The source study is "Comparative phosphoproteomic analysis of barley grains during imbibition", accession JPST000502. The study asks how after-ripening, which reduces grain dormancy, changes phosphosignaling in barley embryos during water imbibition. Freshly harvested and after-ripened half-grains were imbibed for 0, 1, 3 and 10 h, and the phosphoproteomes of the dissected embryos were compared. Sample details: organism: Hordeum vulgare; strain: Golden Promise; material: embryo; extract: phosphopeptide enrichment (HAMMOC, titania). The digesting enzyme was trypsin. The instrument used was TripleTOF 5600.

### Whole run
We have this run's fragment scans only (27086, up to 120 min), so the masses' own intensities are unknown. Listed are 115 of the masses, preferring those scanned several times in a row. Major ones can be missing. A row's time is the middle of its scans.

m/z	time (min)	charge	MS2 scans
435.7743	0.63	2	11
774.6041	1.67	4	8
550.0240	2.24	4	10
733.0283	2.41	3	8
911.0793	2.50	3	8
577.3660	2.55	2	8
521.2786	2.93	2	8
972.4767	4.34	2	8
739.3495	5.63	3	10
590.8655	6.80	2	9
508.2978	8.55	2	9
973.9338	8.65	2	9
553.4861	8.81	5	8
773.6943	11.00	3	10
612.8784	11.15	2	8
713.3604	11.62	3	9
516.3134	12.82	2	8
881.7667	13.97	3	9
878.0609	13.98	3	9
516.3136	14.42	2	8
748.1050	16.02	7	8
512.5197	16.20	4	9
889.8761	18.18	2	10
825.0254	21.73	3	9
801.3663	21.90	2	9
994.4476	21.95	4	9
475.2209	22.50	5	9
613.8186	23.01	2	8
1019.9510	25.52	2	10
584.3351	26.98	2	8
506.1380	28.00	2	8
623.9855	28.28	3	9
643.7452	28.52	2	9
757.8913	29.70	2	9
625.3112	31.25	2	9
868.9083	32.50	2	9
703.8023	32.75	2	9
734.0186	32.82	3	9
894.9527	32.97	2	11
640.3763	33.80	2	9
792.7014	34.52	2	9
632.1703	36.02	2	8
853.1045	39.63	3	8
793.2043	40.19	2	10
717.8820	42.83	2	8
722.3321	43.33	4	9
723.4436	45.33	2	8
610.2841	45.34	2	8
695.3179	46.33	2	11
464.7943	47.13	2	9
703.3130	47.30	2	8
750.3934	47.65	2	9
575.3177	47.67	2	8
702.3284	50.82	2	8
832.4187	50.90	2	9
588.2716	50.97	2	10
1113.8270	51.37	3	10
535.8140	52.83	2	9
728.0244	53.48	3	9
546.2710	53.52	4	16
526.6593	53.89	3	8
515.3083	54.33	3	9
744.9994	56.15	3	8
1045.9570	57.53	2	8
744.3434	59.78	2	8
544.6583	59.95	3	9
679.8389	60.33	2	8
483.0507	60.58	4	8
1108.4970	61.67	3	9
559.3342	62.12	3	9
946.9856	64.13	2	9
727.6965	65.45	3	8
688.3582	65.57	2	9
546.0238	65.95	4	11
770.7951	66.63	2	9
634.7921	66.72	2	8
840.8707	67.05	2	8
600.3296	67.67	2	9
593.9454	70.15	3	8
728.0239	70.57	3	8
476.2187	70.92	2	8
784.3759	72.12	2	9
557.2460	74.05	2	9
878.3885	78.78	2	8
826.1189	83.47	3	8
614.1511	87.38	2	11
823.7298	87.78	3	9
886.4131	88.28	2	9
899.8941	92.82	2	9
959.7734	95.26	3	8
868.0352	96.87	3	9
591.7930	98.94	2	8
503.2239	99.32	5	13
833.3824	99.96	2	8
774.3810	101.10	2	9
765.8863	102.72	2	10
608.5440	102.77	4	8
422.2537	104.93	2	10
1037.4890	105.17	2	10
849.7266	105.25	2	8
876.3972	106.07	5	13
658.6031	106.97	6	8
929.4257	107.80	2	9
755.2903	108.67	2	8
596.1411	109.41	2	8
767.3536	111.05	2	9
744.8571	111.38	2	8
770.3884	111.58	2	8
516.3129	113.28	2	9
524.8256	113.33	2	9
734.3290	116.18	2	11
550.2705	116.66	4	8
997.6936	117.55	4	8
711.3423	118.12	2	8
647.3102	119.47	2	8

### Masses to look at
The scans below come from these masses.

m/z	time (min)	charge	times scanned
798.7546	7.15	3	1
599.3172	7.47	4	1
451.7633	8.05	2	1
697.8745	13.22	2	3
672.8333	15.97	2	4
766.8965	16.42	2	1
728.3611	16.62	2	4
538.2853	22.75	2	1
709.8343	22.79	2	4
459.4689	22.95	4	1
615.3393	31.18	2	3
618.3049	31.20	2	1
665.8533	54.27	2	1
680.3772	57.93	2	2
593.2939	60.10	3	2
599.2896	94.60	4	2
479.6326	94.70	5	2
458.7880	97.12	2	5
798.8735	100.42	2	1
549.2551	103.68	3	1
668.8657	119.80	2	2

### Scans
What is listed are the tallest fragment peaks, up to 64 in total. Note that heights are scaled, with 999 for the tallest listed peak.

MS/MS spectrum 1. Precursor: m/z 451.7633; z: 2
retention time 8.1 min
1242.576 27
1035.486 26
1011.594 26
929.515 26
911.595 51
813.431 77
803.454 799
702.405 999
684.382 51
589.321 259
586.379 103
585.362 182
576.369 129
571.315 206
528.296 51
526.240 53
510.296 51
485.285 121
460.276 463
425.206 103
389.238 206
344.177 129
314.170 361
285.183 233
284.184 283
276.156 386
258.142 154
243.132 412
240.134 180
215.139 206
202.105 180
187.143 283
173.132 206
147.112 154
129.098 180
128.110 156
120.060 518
Possible sequences:
1. VTIEALEK: very high
Fragment matches: 147.11 (y1 +K); 276.16 (y2 +E); 389.24 (y3 +L); 460.28 (y4 +A); 589.32 (y5 +E); 702.41 (y6 +I); 803.45 (y7 +T); 258.14 (y2-H2O); 571.32 (y5-H2O); 173.13 (a2); 187.14 (int(TI-CO)); 215.14 (int(TI)); 243.13 (int(IE)); 314.17 (int(IEA))

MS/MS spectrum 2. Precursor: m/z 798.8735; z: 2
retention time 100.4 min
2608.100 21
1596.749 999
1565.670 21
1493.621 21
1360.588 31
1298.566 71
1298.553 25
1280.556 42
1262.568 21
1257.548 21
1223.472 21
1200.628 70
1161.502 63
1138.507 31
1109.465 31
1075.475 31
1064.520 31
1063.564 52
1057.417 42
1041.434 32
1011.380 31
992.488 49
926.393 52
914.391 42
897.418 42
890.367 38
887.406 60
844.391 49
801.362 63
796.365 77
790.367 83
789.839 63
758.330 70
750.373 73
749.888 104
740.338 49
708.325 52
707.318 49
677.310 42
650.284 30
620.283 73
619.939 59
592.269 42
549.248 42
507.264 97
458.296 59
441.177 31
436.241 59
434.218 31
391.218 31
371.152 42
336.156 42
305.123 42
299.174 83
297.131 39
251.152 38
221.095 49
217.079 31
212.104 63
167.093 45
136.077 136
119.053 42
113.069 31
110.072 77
Possible sequences:
1. NAIHASYTNS(+79.97)PTLK: low
2. NAIHASYT(+79.97)NSPTLK: very low
3. NAIHAS(+79.97)YTNSPTLK: very low
Fragment matches, taking the likeliest candidate: 458.30 (y4); 1161.50 (y10); 1298.57 (y11 +H); 299.17 (b3 +NAI); 507.26 (b5 +HA); 992.49 (y9-H3PO4); 1280.56 (y11-H2O); 740.34 (b7-NH3); 1138.51 (b11-H3PO4); 620.28 (b12-H3PO4++); 749.89 (p-H3PO4++); 790.37 (p-NH3++); 110.07 (H immonium); 136.08 (Y immonium)

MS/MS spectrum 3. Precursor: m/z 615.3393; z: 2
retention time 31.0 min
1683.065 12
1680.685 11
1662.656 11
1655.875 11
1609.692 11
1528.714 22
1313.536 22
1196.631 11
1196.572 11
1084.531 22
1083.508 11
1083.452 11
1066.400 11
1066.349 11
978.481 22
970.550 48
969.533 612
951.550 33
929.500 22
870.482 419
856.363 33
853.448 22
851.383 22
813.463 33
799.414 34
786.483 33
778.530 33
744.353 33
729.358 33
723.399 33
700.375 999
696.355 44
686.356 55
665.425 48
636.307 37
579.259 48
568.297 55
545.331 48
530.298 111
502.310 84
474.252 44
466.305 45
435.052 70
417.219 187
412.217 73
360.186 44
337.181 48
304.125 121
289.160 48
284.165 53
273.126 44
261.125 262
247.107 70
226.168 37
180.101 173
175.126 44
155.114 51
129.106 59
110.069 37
Possible sequences:
1. IM(+15.99)VGLPSVQNR: very high
Fragment matches: 289.16 (y2 +NR); 700.38 (y6); 870.48 (y8 +GL); 969.53 (y9 +V); 261.13 (b2 +IM(+15.99)); 417.22 (b4 +VG); 530.30 (b5 +L); 813.46 (b8 +PSV); 853.45 (y8-NH3); 951.55 (y9-H2O); 466.31 (b5-CH4SO); 412.22 (int(PSVQ))

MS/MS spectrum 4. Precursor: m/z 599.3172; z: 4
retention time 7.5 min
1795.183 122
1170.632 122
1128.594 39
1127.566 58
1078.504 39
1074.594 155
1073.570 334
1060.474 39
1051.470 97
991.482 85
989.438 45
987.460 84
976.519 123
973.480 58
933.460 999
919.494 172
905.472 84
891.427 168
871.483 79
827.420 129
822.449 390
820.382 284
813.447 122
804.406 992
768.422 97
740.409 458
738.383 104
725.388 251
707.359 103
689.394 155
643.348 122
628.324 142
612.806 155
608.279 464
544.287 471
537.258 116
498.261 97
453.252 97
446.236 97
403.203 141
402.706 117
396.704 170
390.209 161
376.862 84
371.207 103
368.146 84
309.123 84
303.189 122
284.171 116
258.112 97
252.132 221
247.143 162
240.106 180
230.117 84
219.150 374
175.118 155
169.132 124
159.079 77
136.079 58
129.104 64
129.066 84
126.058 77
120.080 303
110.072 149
Possible sequences:
1. RGRSS(+79.97)PVLPPPPPGPPPPAAQNK: moderate
2. RGRS(+79.97)SPVLPPPPPGPPPPAAQNK: very low
Fragment matches, taking the likeliest candidate: 725.39 (y7); 822.45 (y8 +P); 919.49 (y9 +P); 976.52 (y10 +G); 1073.57 (y11 +P); 1170.63 (y12 +P); 820.38 (b7); 933.46 (b8 +L); 1127.57 (b10 +PP); 612.81 (b11++ +P); 738.38 (b14++ +PPG); 689.39 (b14-H3PO4++); 905.47 (a8); 252.13 (int(PPG)); 446.24 (int(PPPPG))

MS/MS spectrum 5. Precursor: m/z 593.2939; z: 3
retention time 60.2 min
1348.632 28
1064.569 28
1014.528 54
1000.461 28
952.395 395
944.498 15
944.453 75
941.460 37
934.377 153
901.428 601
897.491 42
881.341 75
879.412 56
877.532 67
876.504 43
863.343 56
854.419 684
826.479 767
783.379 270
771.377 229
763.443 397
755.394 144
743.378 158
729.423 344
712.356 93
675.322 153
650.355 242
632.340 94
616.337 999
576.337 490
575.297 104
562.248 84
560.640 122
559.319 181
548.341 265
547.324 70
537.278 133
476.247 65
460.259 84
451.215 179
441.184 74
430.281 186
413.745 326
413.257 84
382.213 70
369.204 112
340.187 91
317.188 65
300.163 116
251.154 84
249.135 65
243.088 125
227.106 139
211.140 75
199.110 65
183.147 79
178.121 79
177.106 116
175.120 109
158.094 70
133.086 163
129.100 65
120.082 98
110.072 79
Possible sequences:
1. T(+79.97)PPRDYAAPLGELAAR: very high
Fragment matches: 175.12 (y1 +R); 317.19 (y3 +AA); 430.28 (y4 +L); 559.32 (y5 +E); 616.34 (y6 +G); 729.42 (y7 +L); 826.48 (y8 +P); 413.75 (y8++); 881.34 (b7); 441.18 (b7++); 952.40 (b8 +A); 158.09 (y1-NH3); 300.16 (y3-NH3); 413.26 (y4-NH3); 783.38 (b7-H3PO4); 863.34 (b7-H2O); 854.42 (b8-H3PO4); 934.38 (b8-H2O); 476.25 (b9-H3PO4++); 1064.57 (b10-H3PO4); 560.64 (p-H3PO4+++)

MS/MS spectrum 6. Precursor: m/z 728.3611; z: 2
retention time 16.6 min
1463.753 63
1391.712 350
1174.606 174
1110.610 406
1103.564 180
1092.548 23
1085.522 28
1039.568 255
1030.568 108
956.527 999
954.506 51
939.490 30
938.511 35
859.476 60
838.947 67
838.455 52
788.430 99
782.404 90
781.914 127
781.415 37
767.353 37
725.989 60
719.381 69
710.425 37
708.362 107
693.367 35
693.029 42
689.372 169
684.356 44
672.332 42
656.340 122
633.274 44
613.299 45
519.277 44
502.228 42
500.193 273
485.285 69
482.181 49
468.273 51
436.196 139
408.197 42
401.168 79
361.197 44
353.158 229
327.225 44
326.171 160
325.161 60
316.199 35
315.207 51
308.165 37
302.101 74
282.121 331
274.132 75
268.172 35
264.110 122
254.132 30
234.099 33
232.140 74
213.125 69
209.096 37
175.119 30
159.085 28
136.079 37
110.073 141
Possible sequences:
1. SGHAM(+15.99)PAVGLGTWR: very high
Fragment matches: 175.12 (y1 +R); 361.20 (y2 +W); 519.28 (y4 +GT); 689.37 (y6 +GL); 788.43 (y7 +V); 859.48 (y8 +A); 956.53 (y9 +P); 1103.56 (y10 +M(+15.99)); 1174.61 (y11 +A); 656.34 (y12++ +H); 282.12 (b3 +SGH); 353.16 (b4 +A); 500.19 (b5 +M(+15.99)); 767.35 (b8 +PAV); 938.51 (y9-H2O); 939.49 (y9-NH3); 1039.57 (y10-CH4SO); 1110.61 (y11-CH4SO); 264.11 (b3-H2O); 436.20 (b5-CH4SO); 482.18 (b5-H2O); 325.16 (a4); 110.07 (H immonium)

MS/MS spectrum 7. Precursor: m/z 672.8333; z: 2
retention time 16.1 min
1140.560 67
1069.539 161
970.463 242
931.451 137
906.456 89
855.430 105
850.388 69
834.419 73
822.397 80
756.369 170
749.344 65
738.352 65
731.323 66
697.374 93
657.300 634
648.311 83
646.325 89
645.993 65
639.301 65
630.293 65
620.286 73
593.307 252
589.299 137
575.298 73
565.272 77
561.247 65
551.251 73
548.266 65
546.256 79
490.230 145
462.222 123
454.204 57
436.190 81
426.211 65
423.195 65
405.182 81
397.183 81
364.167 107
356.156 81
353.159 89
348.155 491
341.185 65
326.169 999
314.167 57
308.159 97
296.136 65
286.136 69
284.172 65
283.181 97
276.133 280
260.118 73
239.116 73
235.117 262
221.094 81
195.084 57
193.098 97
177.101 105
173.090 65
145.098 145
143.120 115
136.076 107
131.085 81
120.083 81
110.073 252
Possible sequences:
1. GFAVDVVPHEM(+15.99)K: very high
Fragment matches: 423.20 (y3 +EM(+15.99)K); 657.30 (y5 +PH); 756.37 (y6 +V); 855.43 (y7 +V); 970.46 (y8 +D); 1069.54 (y9 +V); 1140.56 (y10 +A); 276.13 (b3 +GFA); 490.23 (b5 +VD); 589.30 (b6 +V); 405.18 (y3-H2O); 593.31 (y5-CH4SO); 639.30 (y5-H2O); 738.35 (y6-H2O); 177.10 (a2); 110.07 (H immonium); 120.08 (F immonium)

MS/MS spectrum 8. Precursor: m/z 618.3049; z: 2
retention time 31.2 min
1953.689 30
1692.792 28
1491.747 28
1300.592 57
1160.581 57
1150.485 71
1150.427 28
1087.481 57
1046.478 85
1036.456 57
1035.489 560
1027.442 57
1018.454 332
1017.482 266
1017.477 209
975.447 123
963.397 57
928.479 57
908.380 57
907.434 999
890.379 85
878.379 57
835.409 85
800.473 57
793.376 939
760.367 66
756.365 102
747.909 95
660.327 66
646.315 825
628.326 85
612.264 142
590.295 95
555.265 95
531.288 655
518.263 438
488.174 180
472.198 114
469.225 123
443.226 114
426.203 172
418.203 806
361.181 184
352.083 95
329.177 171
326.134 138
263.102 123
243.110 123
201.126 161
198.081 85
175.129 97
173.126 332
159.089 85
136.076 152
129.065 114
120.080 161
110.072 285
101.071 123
Possible sequences:
1. SLQNFDIGGER: very high
Fragment matches: 361.18 (y3 +GER); 418.20 (y4 +G); 531.29 (y5 +I); 646.32 (y6 +D); 793.38 (y7 +F); 907.43 (y8 +N); 1035.49 (y9 +Q); 201.13 (b2 +SL); 329.18 (b3 +Q); 443.23 (b4 +N); 590.30 (b5 +F); 1017.48 (y9-H2O); 1018.45 (y9-NH3); 426.20 (b4-NH3); 173.13 (a2); 243.11 (int(QN)); 263.10 (int(FD)); 101.07 (Q immonium); 120.08 (F immonium)

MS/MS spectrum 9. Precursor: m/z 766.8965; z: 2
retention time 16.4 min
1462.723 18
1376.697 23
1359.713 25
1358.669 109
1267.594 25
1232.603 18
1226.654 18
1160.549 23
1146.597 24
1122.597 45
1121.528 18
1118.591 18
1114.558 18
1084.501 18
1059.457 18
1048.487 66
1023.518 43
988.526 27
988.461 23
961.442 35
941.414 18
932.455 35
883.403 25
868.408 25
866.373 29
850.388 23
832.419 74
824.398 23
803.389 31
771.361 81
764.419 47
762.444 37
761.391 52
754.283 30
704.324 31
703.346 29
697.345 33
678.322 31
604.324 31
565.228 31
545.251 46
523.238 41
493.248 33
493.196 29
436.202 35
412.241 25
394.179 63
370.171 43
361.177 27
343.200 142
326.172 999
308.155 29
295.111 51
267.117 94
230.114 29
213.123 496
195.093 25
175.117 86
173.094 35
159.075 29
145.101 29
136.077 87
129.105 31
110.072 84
Possible sequences:
1. MYVVLRPESAPDR: very high
Fragment matches: 175.12 (y1 +R); 771.36 (y7); 295.11 (b2 +MY); 394.18 (b3 +V); 493.25 (b4 +V); 988.53 (b8); 1146.60 (b10 +SA); 1358.67 (b12 +PD); 370.17 (y3-NH3); 1023.52 (y9-NH3); 1122.60 (y10-NH3); 267.12 (a2); 136.08 (Y immonium)

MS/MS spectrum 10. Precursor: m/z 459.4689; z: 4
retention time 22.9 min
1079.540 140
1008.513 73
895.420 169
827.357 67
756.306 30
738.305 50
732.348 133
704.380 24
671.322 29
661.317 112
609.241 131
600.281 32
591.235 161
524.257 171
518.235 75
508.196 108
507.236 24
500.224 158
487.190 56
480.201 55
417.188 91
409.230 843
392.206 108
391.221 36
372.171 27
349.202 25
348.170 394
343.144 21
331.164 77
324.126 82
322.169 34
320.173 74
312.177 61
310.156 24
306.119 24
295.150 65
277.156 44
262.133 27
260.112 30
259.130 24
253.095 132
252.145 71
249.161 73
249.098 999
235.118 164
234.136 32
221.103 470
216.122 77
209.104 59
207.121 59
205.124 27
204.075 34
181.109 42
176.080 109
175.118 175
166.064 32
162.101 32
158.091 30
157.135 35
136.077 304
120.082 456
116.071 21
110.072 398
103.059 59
Possible sequences:
1. (-17.03)-QHVC(+57.02)TFALYAHDPHR: high
Fragment matches: 175.12 (y1 +R); 312.18 (y2 +H); 409.23 (y3 +P); 524.26 (y4 +D); 661.32 (y5 +H); 331.16 (y5++); 732.35 (y6 +A); 895.42 (y7 +Y); 1008.51 (y8 +L); 1079.54 (y9 +A); 249.10 (b2 +(-17.03)-QH); 348.17 (b3 +V); 508.20 (b4 +C(+57.02)); 609.24 (b5 +T); 756.31 (b6 +F); 827.36 (b7 +A); 158.09 (y1-NH3); 295.15 (y2-NH3); 391.22 (y3-H2O); 392.21 (y3-NH3); 507.24 (y4-NH3); 591.24 (b5-H2O); 738.31 (b6-H2O); 221.10 (a2); 320.17 (a3); 480.20 (a4); 181.11 (int(AH-CO)); 209.10 (int(AH)); 235.12 (int(PH)); 249.16 (int(LY-CO)); 253.10 (int(HD)); 277.16 (int(LY)); 487.19 (int(YAHD)); 110.07 (H immonium); 120.08 (F immonium); 136.08 (Y immonium)

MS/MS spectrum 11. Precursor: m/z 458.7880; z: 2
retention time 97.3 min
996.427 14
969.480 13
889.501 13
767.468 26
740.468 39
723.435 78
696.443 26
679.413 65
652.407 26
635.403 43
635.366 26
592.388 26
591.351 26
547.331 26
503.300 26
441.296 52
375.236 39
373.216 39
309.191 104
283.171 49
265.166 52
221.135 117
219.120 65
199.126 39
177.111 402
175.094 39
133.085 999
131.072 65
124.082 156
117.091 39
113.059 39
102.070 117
Possible sequences:
1. VGRKTVTR: low
Fragment matches: 375.24 (y3 +VTR); 441.30 (b4)

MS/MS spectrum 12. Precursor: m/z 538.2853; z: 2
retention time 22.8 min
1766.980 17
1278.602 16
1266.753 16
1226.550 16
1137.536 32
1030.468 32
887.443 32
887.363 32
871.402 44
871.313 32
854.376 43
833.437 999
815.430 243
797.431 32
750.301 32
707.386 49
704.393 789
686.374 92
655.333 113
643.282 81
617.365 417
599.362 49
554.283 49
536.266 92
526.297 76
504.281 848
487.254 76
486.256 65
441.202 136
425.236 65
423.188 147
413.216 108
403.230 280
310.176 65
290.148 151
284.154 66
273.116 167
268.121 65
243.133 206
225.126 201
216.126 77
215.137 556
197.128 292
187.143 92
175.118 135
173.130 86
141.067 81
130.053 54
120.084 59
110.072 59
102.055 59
Possible sequences:
1. ELESLTLDR: very high
Fragment matches: 175.12 (y1 +R); 290.15 (y2 +D); 403.23 (y3 +L); 504.28 (y4 +T); 617.37 (y5 +L); 704.39 (y6 +S); 833.44 (y7 +E); 243.13 (b2 +EL); 273.12 (y2-NH3); 487.25 (y4-NH3); 599.36 (y5-H2O); 686.37 (y6-H2O); 815.43 (y7-H2O); 225.13 (b2-H2O); 441.20 (b4-H2O); 554.28 (b5-H2O); 655.33 (b6-H2O); 102.06 (a1); 215.14 (a2)

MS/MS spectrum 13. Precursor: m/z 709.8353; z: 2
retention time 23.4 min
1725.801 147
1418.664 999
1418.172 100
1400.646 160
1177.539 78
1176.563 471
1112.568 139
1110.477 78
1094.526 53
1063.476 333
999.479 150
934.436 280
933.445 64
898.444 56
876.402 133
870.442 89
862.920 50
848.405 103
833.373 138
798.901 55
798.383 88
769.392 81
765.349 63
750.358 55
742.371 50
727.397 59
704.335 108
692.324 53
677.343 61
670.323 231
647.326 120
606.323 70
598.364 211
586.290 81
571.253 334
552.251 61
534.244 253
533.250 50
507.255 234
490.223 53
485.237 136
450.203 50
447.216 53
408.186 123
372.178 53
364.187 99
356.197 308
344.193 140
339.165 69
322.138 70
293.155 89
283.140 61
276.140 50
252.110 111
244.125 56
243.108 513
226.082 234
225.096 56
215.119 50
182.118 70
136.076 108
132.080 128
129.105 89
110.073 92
Possible sequences:
1. NQLETYVYNM(+15.99)K: very high
Fragment matches: 408.19 (y3 +NM(+15.99)K); 571.25 (y4 +Y); 670.32 (y5 +V); 833.37 (y6 +Y); 934.44 (y7 +T); 1063.48 (y8 +E); 1176.56 (y9 +L); 243.11 (b2 +NQ); 356.20 (b3 +L); 485.24 (b4 +E); 586.29 (b5 +T); 848.41 (b7 +YV); 276.14 (y2-H2O); 344.19 (y3-CH4SO); 507.26 (y4-CH4SO); 606.32 (y5-CH4SO); 769.39 (y6-CH4SO); 999.48 (y8-CH4SO); 1112.57 (y9-CH4SO); 225.10 (b2-H2O); 226.08 (b2-NH3); 339.17 (b3-NH3); 1418.66 (p); 364.19 (int(TYV)); 136.08 (Y immonium)

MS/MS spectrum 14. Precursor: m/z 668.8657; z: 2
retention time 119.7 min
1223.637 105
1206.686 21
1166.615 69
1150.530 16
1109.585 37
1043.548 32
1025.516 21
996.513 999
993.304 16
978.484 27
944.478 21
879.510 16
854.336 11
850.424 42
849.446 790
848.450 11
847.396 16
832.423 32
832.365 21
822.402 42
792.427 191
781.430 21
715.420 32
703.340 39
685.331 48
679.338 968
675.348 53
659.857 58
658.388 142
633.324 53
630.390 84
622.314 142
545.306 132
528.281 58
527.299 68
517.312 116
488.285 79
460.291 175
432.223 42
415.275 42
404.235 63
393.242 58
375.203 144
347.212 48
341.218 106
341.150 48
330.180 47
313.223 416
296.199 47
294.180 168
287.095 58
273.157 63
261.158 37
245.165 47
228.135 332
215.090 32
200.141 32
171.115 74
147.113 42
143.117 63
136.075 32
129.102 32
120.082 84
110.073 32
Possible sequences:
1. LGGIFGIGGGDVFK: very high
Fragment matches: 147.11 (y1 +K); 294.18 (y2 +F); 393.24 (y3 +V); 622.31 (y6 +GGD); 679.34 (y7 +G); 792.43 (y8 +I); 849.45 (y9 +G); 996.51 (y10 +F); 1109.59 (y11 +I); 1166.62 (y12 +G); 1223.64 (y13 +G); 171.12 (b2 +LG); 228.14 (b3 +G); 341.22 (b4 +I); 488.29 (b5 +F); 545.31 (b6 +G); 658.39 (b7 +I); 715.42 (b8 +G); 944.48 (b11 +GGD); 1043.55 (b12 +V); 129.10 (y1-H2O); 832.42 (y9-NH3); 527.30 (b6-H2O); 143.12 (a2); 200.14 (a3); 313.22 (a4); 460.29 (a5); 517.31 (a6); 659.86 (p-H2O++); 261.16 (int(IF)); 287.10 (int(GGGD)); 375.20 (int(GGIF)); 120.08 (F immonium)

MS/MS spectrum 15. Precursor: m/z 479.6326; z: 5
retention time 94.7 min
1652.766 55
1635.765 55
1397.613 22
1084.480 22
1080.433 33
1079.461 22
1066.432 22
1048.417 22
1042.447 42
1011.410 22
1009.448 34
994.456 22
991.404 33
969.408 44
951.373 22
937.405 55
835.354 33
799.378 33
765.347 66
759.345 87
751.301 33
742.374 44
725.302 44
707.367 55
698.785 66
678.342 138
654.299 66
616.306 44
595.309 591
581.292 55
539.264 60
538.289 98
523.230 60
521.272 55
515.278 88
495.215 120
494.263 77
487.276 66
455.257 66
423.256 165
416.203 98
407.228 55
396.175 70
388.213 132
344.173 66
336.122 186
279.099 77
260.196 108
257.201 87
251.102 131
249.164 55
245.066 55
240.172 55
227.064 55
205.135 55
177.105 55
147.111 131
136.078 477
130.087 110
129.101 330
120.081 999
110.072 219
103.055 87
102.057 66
Possible sequences:
1. KKPSGGSHGGKDESEGGGFGDYLK: high
Fragment matches: 147.11 (y1 +K); 260.20 (y2 +L); 423.26 (y3 +Y); 538.29 (y4 +D); 595.31 (y5 +G); 742.37 (y6 +F); 257.20 (b2 +KK); 129.10 (b2++); 1652.77 (b18); 130.09 (y1-NH3); 240.17 (b2-NH3); 1635.77 (b18-NH3); 110.07 (H immonium); 120.08 (F immonium); 136.08 (Y immonium)

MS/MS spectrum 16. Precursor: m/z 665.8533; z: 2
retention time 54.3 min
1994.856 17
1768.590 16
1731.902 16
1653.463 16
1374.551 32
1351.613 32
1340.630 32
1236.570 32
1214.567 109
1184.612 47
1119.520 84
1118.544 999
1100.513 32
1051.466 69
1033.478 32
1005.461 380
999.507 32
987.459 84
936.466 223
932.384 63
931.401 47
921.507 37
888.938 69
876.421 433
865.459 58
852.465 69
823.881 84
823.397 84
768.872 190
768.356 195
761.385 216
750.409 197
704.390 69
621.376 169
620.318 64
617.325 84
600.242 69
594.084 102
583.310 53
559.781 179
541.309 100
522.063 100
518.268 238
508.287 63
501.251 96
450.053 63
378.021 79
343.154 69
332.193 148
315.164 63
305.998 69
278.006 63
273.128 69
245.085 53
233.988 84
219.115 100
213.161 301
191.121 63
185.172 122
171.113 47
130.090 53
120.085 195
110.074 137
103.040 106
Possible sequences:
1. LVLEDGSVWNAK: very high
Fragment matches: 332.19 (y3 +NAK); 518.27 (y4 +W); 761.39 (y7 +GSV); 876.42 (y8 +D); 1005.46 (y9 +E); 1118.54 (y10 +L); 559.78 (y10++); 213.16 (b2 +LV); 999.51 (b9); 1184.61 (b11 +NA); 315.16 (y3-NH3); 501.25 (y4-NH3); 987.46 (y9-H2O)

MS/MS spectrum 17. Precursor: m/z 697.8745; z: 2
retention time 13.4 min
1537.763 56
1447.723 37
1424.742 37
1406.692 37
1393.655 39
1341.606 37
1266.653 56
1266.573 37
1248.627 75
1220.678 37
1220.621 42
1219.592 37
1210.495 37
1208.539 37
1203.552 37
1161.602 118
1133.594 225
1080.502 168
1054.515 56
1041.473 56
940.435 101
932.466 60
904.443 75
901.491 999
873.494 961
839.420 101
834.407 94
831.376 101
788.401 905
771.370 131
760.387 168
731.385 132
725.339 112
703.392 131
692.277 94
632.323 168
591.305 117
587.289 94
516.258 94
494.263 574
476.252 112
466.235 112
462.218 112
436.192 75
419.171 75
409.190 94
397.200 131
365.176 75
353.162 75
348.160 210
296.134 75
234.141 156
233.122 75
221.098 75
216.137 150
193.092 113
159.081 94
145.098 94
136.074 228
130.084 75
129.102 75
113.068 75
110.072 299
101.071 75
Possible sequences:
1. RFEQAVGLPYSK: very high
Fragment matches: 234.14 (y2 +SK); 494.26 (y4 +PY); 632.32 (b5); 731.39 (b6 +V); 788.40 (b7 +G); 901.49 (b8 +L); 1161.60 (b10 +PY); 1248.63 (b11 +S); 129.10 (y1-H2O); 130.08 (y1-NH3); 216.14 (y2-H2O); 476.25 (y4-H2O); 1220.62 (y11-H2O); 771.37 (b7-NH3); 703.39 (a6); 873.49 (a8); 101.07 (Q immonium); 136.07 (Y immonium)

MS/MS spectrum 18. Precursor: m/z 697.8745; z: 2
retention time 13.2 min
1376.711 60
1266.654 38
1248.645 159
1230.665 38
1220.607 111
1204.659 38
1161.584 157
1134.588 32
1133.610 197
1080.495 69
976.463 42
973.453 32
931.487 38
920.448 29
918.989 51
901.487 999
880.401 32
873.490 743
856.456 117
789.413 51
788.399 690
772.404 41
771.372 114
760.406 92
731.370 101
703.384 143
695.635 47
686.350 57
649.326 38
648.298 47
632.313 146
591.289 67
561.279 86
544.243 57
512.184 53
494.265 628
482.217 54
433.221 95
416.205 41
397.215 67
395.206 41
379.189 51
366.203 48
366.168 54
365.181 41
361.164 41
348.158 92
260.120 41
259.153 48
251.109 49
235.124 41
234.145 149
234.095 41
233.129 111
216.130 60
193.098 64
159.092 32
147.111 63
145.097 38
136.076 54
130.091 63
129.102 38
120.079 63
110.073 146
Same precursor as scan 17 and at about the same time. The peaks in common include scan 17's b5, b6, b7, b8, b10, b11, y2 and y4.
Possible sequences:
1. RFEQAVGLPYSK: very high
Fragment matches: 147.11 (y1 +K); 234.15 (y2 +S); 397.22 (y3 +Y); 494.27 (y4 +P); 433.22 (b3 +RFE); 561.28 (b4 +Q); 632.31 (b5 +A); 731.37 (b6 +V); 788.40 (b7 +G); 901.49 (b8 +L); 1161.58 (b10 +PY); 1248.65 (b11 +S); 129.10 (y1-H2O); 216.13 (y2-H2O); 1220.61 (y11-H2O); 544.24 (b4-NH3); 771.37 (b7-NH3); 703.38 (a6); 760.41 (a7); 873.49 (a8); 1133.61 (a10); 348.16 (int(PYS)); 120.08 (F immonium); 136.08 (Y immonium)

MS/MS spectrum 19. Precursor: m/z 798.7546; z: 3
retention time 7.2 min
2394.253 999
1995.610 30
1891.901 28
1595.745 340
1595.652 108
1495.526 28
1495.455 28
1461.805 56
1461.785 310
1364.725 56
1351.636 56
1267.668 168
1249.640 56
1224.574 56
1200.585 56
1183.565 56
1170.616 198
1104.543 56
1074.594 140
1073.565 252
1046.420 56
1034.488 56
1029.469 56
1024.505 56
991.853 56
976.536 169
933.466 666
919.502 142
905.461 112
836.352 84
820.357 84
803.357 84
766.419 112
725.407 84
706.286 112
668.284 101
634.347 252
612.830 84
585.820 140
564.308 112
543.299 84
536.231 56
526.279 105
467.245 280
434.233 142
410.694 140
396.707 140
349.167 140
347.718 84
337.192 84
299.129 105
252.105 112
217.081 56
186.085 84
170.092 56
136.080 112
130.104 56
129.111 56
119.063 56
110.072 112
Possible sequences:
1. RGRSS(+79.97)PVLPPPPPGPPPPAAQNK: moderate
2. RGRS(+79.97)SPVLPPPPPGPPPPAAQNK: very low
Fragment matches, taking the likeliest candidate: 725.41 (y7); 919.50 (y9 +PP); 976.54 (y10 +G); 1073.57 (y11 +P); 1170.62 (y12 +P); 585.82 (y12++); 1267.67 (y13 +P); 634.35 (y13++); 1364.73 (y14 +P); 1461.79 (y15 +P); 410.69 (b7++); 933.47 (b8 +L); 467.25 (b8++); 526.28 (b5-H3PO4); 803.36 (b7-NH3); 129.11 (a1); 2394.25 (p)

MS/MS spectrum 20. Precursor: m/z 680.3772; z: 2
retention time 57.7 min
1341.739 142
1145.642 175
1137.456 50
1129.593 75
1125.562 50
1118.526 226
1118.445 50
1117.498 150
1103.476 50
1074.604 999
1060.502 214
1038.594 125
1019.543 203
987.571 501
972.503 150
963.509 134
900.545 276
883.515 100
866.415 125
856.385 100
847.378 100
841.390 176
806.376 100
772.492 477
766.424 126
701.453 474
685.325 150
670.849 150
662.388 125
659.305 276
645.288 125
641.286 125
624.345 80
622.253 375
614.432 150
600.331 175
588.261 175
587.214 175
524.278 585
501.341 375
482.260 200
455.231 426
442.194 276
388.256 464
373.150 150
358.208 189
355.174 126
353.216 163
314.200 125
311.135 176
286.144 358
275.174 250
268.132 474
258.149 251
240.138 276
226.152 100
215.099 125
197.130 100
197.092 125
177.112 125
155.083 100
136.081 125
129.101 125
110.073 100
Possible sequences:
1. (+42.01)-ATASSQASLLLQK: very high
Fragment matches: 275.17 (y2 +QK); 388.26 (y3 +L); 501.34 (y4 +L); 614.43 (y5 +L); 701.45 (y6 +S); 772.49 (y7 +A); 900.55 (y8 +Q); 987.57 (y9 +S); 1074.60 (y10 +S); 1145.64 (y11 +A); 215.10 (b2 +(+42.01)-AT); 286.14 (b3 +A); 588.26 (b6 +SSQ); 659.31 (b7 +A); 972.50 (b10 +SLL); 129.10 (y1-H2O); 883.52 (y8-NH3); 197.09 (b2-H2O); 268.13 (b3-H2O); 442.19 (b5-H2O); 641.29 (b7-H2O); 841.39 (b9-H2O); 258.15 (a3)

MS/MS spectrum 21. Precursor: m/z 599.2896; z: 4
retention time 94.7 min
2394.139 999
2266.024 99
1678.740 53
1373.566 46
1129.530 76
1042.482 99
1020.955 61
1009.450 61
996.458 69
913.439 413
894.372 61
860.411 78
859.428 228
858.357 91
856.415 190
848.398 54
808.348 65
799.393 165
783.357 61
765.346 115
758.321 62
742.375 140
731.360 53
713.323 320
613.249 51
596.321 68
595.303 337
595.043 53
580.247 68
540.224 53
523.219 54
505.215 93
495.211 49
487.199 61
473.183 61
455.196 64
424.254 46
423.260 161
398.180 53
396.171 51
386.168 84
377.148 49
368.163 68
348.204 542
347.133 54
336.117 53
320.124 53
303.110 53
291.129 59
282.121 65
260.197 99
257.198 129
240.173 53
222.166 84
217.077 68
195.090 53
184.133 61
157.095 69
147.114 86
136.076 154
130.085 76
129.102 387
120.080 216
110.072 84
The same neutral mass as scan 15, in a different charge state and at about the same time. Recurring here: that scan's b2, b2++, y1, y2, y3, y5 and y6.
Possible sequences:
1. KKPSGGSHGGKDESEGGGFGDYLK: very high
Fragment matches: 147.11 (y1 +K); 260.20 (y2 +L); 423.26 (y3 +Y); 595.30 (y5 +GD); 742.38 (y6 +F); 799.39 (y7 +G); 856.42 (y8 +G); 913.44 (y9 +G); 1042.48 (y10 +E); 1129.53 (y11 +S); 1373.57 (y13 +DE); 1020.96 (y21++); 713.32 (y22+++ +P); 2266.02 (y23 +K); 257.20 (b2 +KK); 129.10 (b2++); 130.09 (y1-NH3); 240.17 (b2-NH3); 424.25 (b4-NH3); 595.04 (p-NH3++++); 2394.14 (p); 282.12 (int(GSH)); 320.12 (int(FGD)); 336.12 (int(GDY)); 386.17 (int(PSGGS)); 110.07 (H immonium); 120.08 (F immonium); 136.08 (Y immonium)

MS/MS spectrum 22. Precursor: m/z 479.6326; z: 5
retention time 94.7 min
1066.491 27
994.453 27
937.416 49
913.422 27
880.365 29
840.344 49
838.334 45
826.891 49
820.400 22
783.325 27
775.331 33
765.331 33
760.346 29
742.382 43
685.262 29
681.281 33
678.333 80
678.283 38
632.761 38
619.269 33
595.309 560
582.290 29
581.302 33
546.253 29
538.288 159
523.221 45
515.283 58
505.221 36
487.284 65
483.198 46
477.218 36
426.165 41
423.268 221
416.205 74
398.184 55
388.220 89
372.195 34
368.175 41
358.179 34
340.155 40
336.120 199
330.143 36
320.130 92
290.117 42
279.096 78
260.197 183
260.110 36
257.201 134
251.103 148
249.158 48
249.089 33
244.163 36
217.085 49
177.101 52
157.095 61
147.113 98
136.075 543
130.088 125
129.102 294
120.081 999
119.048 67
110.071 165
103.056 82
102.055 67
The same precursor as scan 15 and at about the same time. The peaks in common include that scan's b2, b2++, y1, y2, y4, y5 and y6.
Possible sequences:
1. KKPSGGSHGGKDESEGGGFGDYLK: high
Fragment matches: 147.11 (y1 +K); 260.20 (y2 +L); 423.27 (y3 +Y); 538.29 (y4 +D); 595.31 (y5 +G); 742.38 (y6 +F); 257.20 (b2 +KK); 129.10 (b2++); 826.89 (b18++); 130.09 (y1-NH3); 678.28 (y13-H2O++); 251.10 (int(DY-CO)); 279.10 (int(DY)); 336.12 (int(GDY)); 102.06 (E immonium); 110.07 (H immonium); 120.08 (F immonium); 136.08 (Y immonium)

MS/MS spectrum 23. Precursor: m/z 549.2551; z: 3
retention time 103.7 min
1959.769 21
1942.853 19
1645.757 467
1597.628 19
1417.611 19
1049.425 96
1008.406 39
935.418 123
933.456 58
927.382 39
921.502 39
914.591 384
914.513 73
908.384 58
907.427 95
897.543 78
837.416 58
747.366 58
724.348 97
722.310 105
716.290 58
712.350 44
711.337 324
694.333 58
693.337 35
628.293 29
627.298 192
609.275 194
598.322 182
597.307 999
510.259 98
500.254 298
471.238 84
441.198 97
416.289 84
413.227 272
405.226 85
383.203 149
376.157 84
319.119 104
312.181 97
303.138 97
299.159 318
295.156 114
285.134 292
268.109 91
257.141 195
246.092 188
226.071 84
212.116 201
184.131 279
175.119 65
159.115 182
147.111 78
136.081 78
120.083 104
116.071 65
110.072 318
Possible sequences:
1. SVFHSS(+79.97)PLNPSTHR: low
2. SVFHS(+79.97)SPLNPSTHR: very low
3. S(+79.97)VFHSSPLNPSTHR: very low
Fragment matches, taking the likeliest candidate: 175.12 (y1 +R); 312.18 (y2 +H); 413.23 (y3 +T); 500.25 (y4 +S); 597.31 (y5 +P); 299.16 (y5++); 921.50 (y8 +PLN); 471.24 (b4); 935.42 (b8); 1049.43 (b9 +N); 295.16 (y2-NH3); 693.34 (y6-H2O); 694.33 (y6-NH3); 627.30 (b6-H3PO4); 724.35 (b7-H3PO4); 837.42 (b8-H3PO4); 159.12 (a2); 1645.76 (p); 257.14 (int(FH-CO)); 285.13 (int(FH)); 110.07 (H immonium); 120.08 (F immonium)

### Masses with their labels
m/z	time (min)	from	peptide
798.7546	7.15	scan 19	RGRSS(+79.97)PVLPPPPPGPPPPAAQNK (site uncertain)
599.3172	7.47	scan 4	RGRSS(+79.97)PVLPPPPPGPPPPAAQNK (site uncertain)
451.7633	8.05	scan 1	VTIEALEK
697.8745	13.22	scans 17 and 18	RFEQAVGLPYSK
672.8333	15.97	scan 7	GFAVDVVPHEM(+15.99)K
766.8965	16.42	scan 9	MYVVLRPESAPDR
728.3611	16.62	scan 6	SGHAM(+15.99)PAVGLGTWR
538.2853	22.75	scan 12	ELESLTLDR
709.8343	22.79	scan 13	NQLETYVYNM(+15.99)K
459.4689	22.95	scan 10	(-17.03)-QHVC(+57.02)TFALYAHDPHR
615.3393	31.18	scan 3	IM(+15.99)VGLPSVQNR
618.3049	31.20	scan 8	SLQNFDIGGER
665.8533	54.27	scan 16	LVLEDGSVWNAK
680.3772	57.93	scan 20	(+42.01)-ATASSQASLLLQK
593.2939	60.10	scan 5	T(+79.97)PPRDYAAPLGELAAR
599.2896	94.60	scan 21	KKPSGGSHGGKDESEGGGFGDYLK
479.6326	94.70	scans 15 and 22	KKPSGGSHGGKDESEGGGFGDYLK
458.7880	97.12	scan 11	VGRKTVTR (only a guess)
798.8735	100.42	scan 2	NAIHASYTNS(+79.97)PTLK (uncertain)
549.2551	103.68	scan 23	SVFHSS(+79.97)PLNPSTHR (site uncertain)
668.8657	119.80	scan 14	LGGIFGIGGGDVFK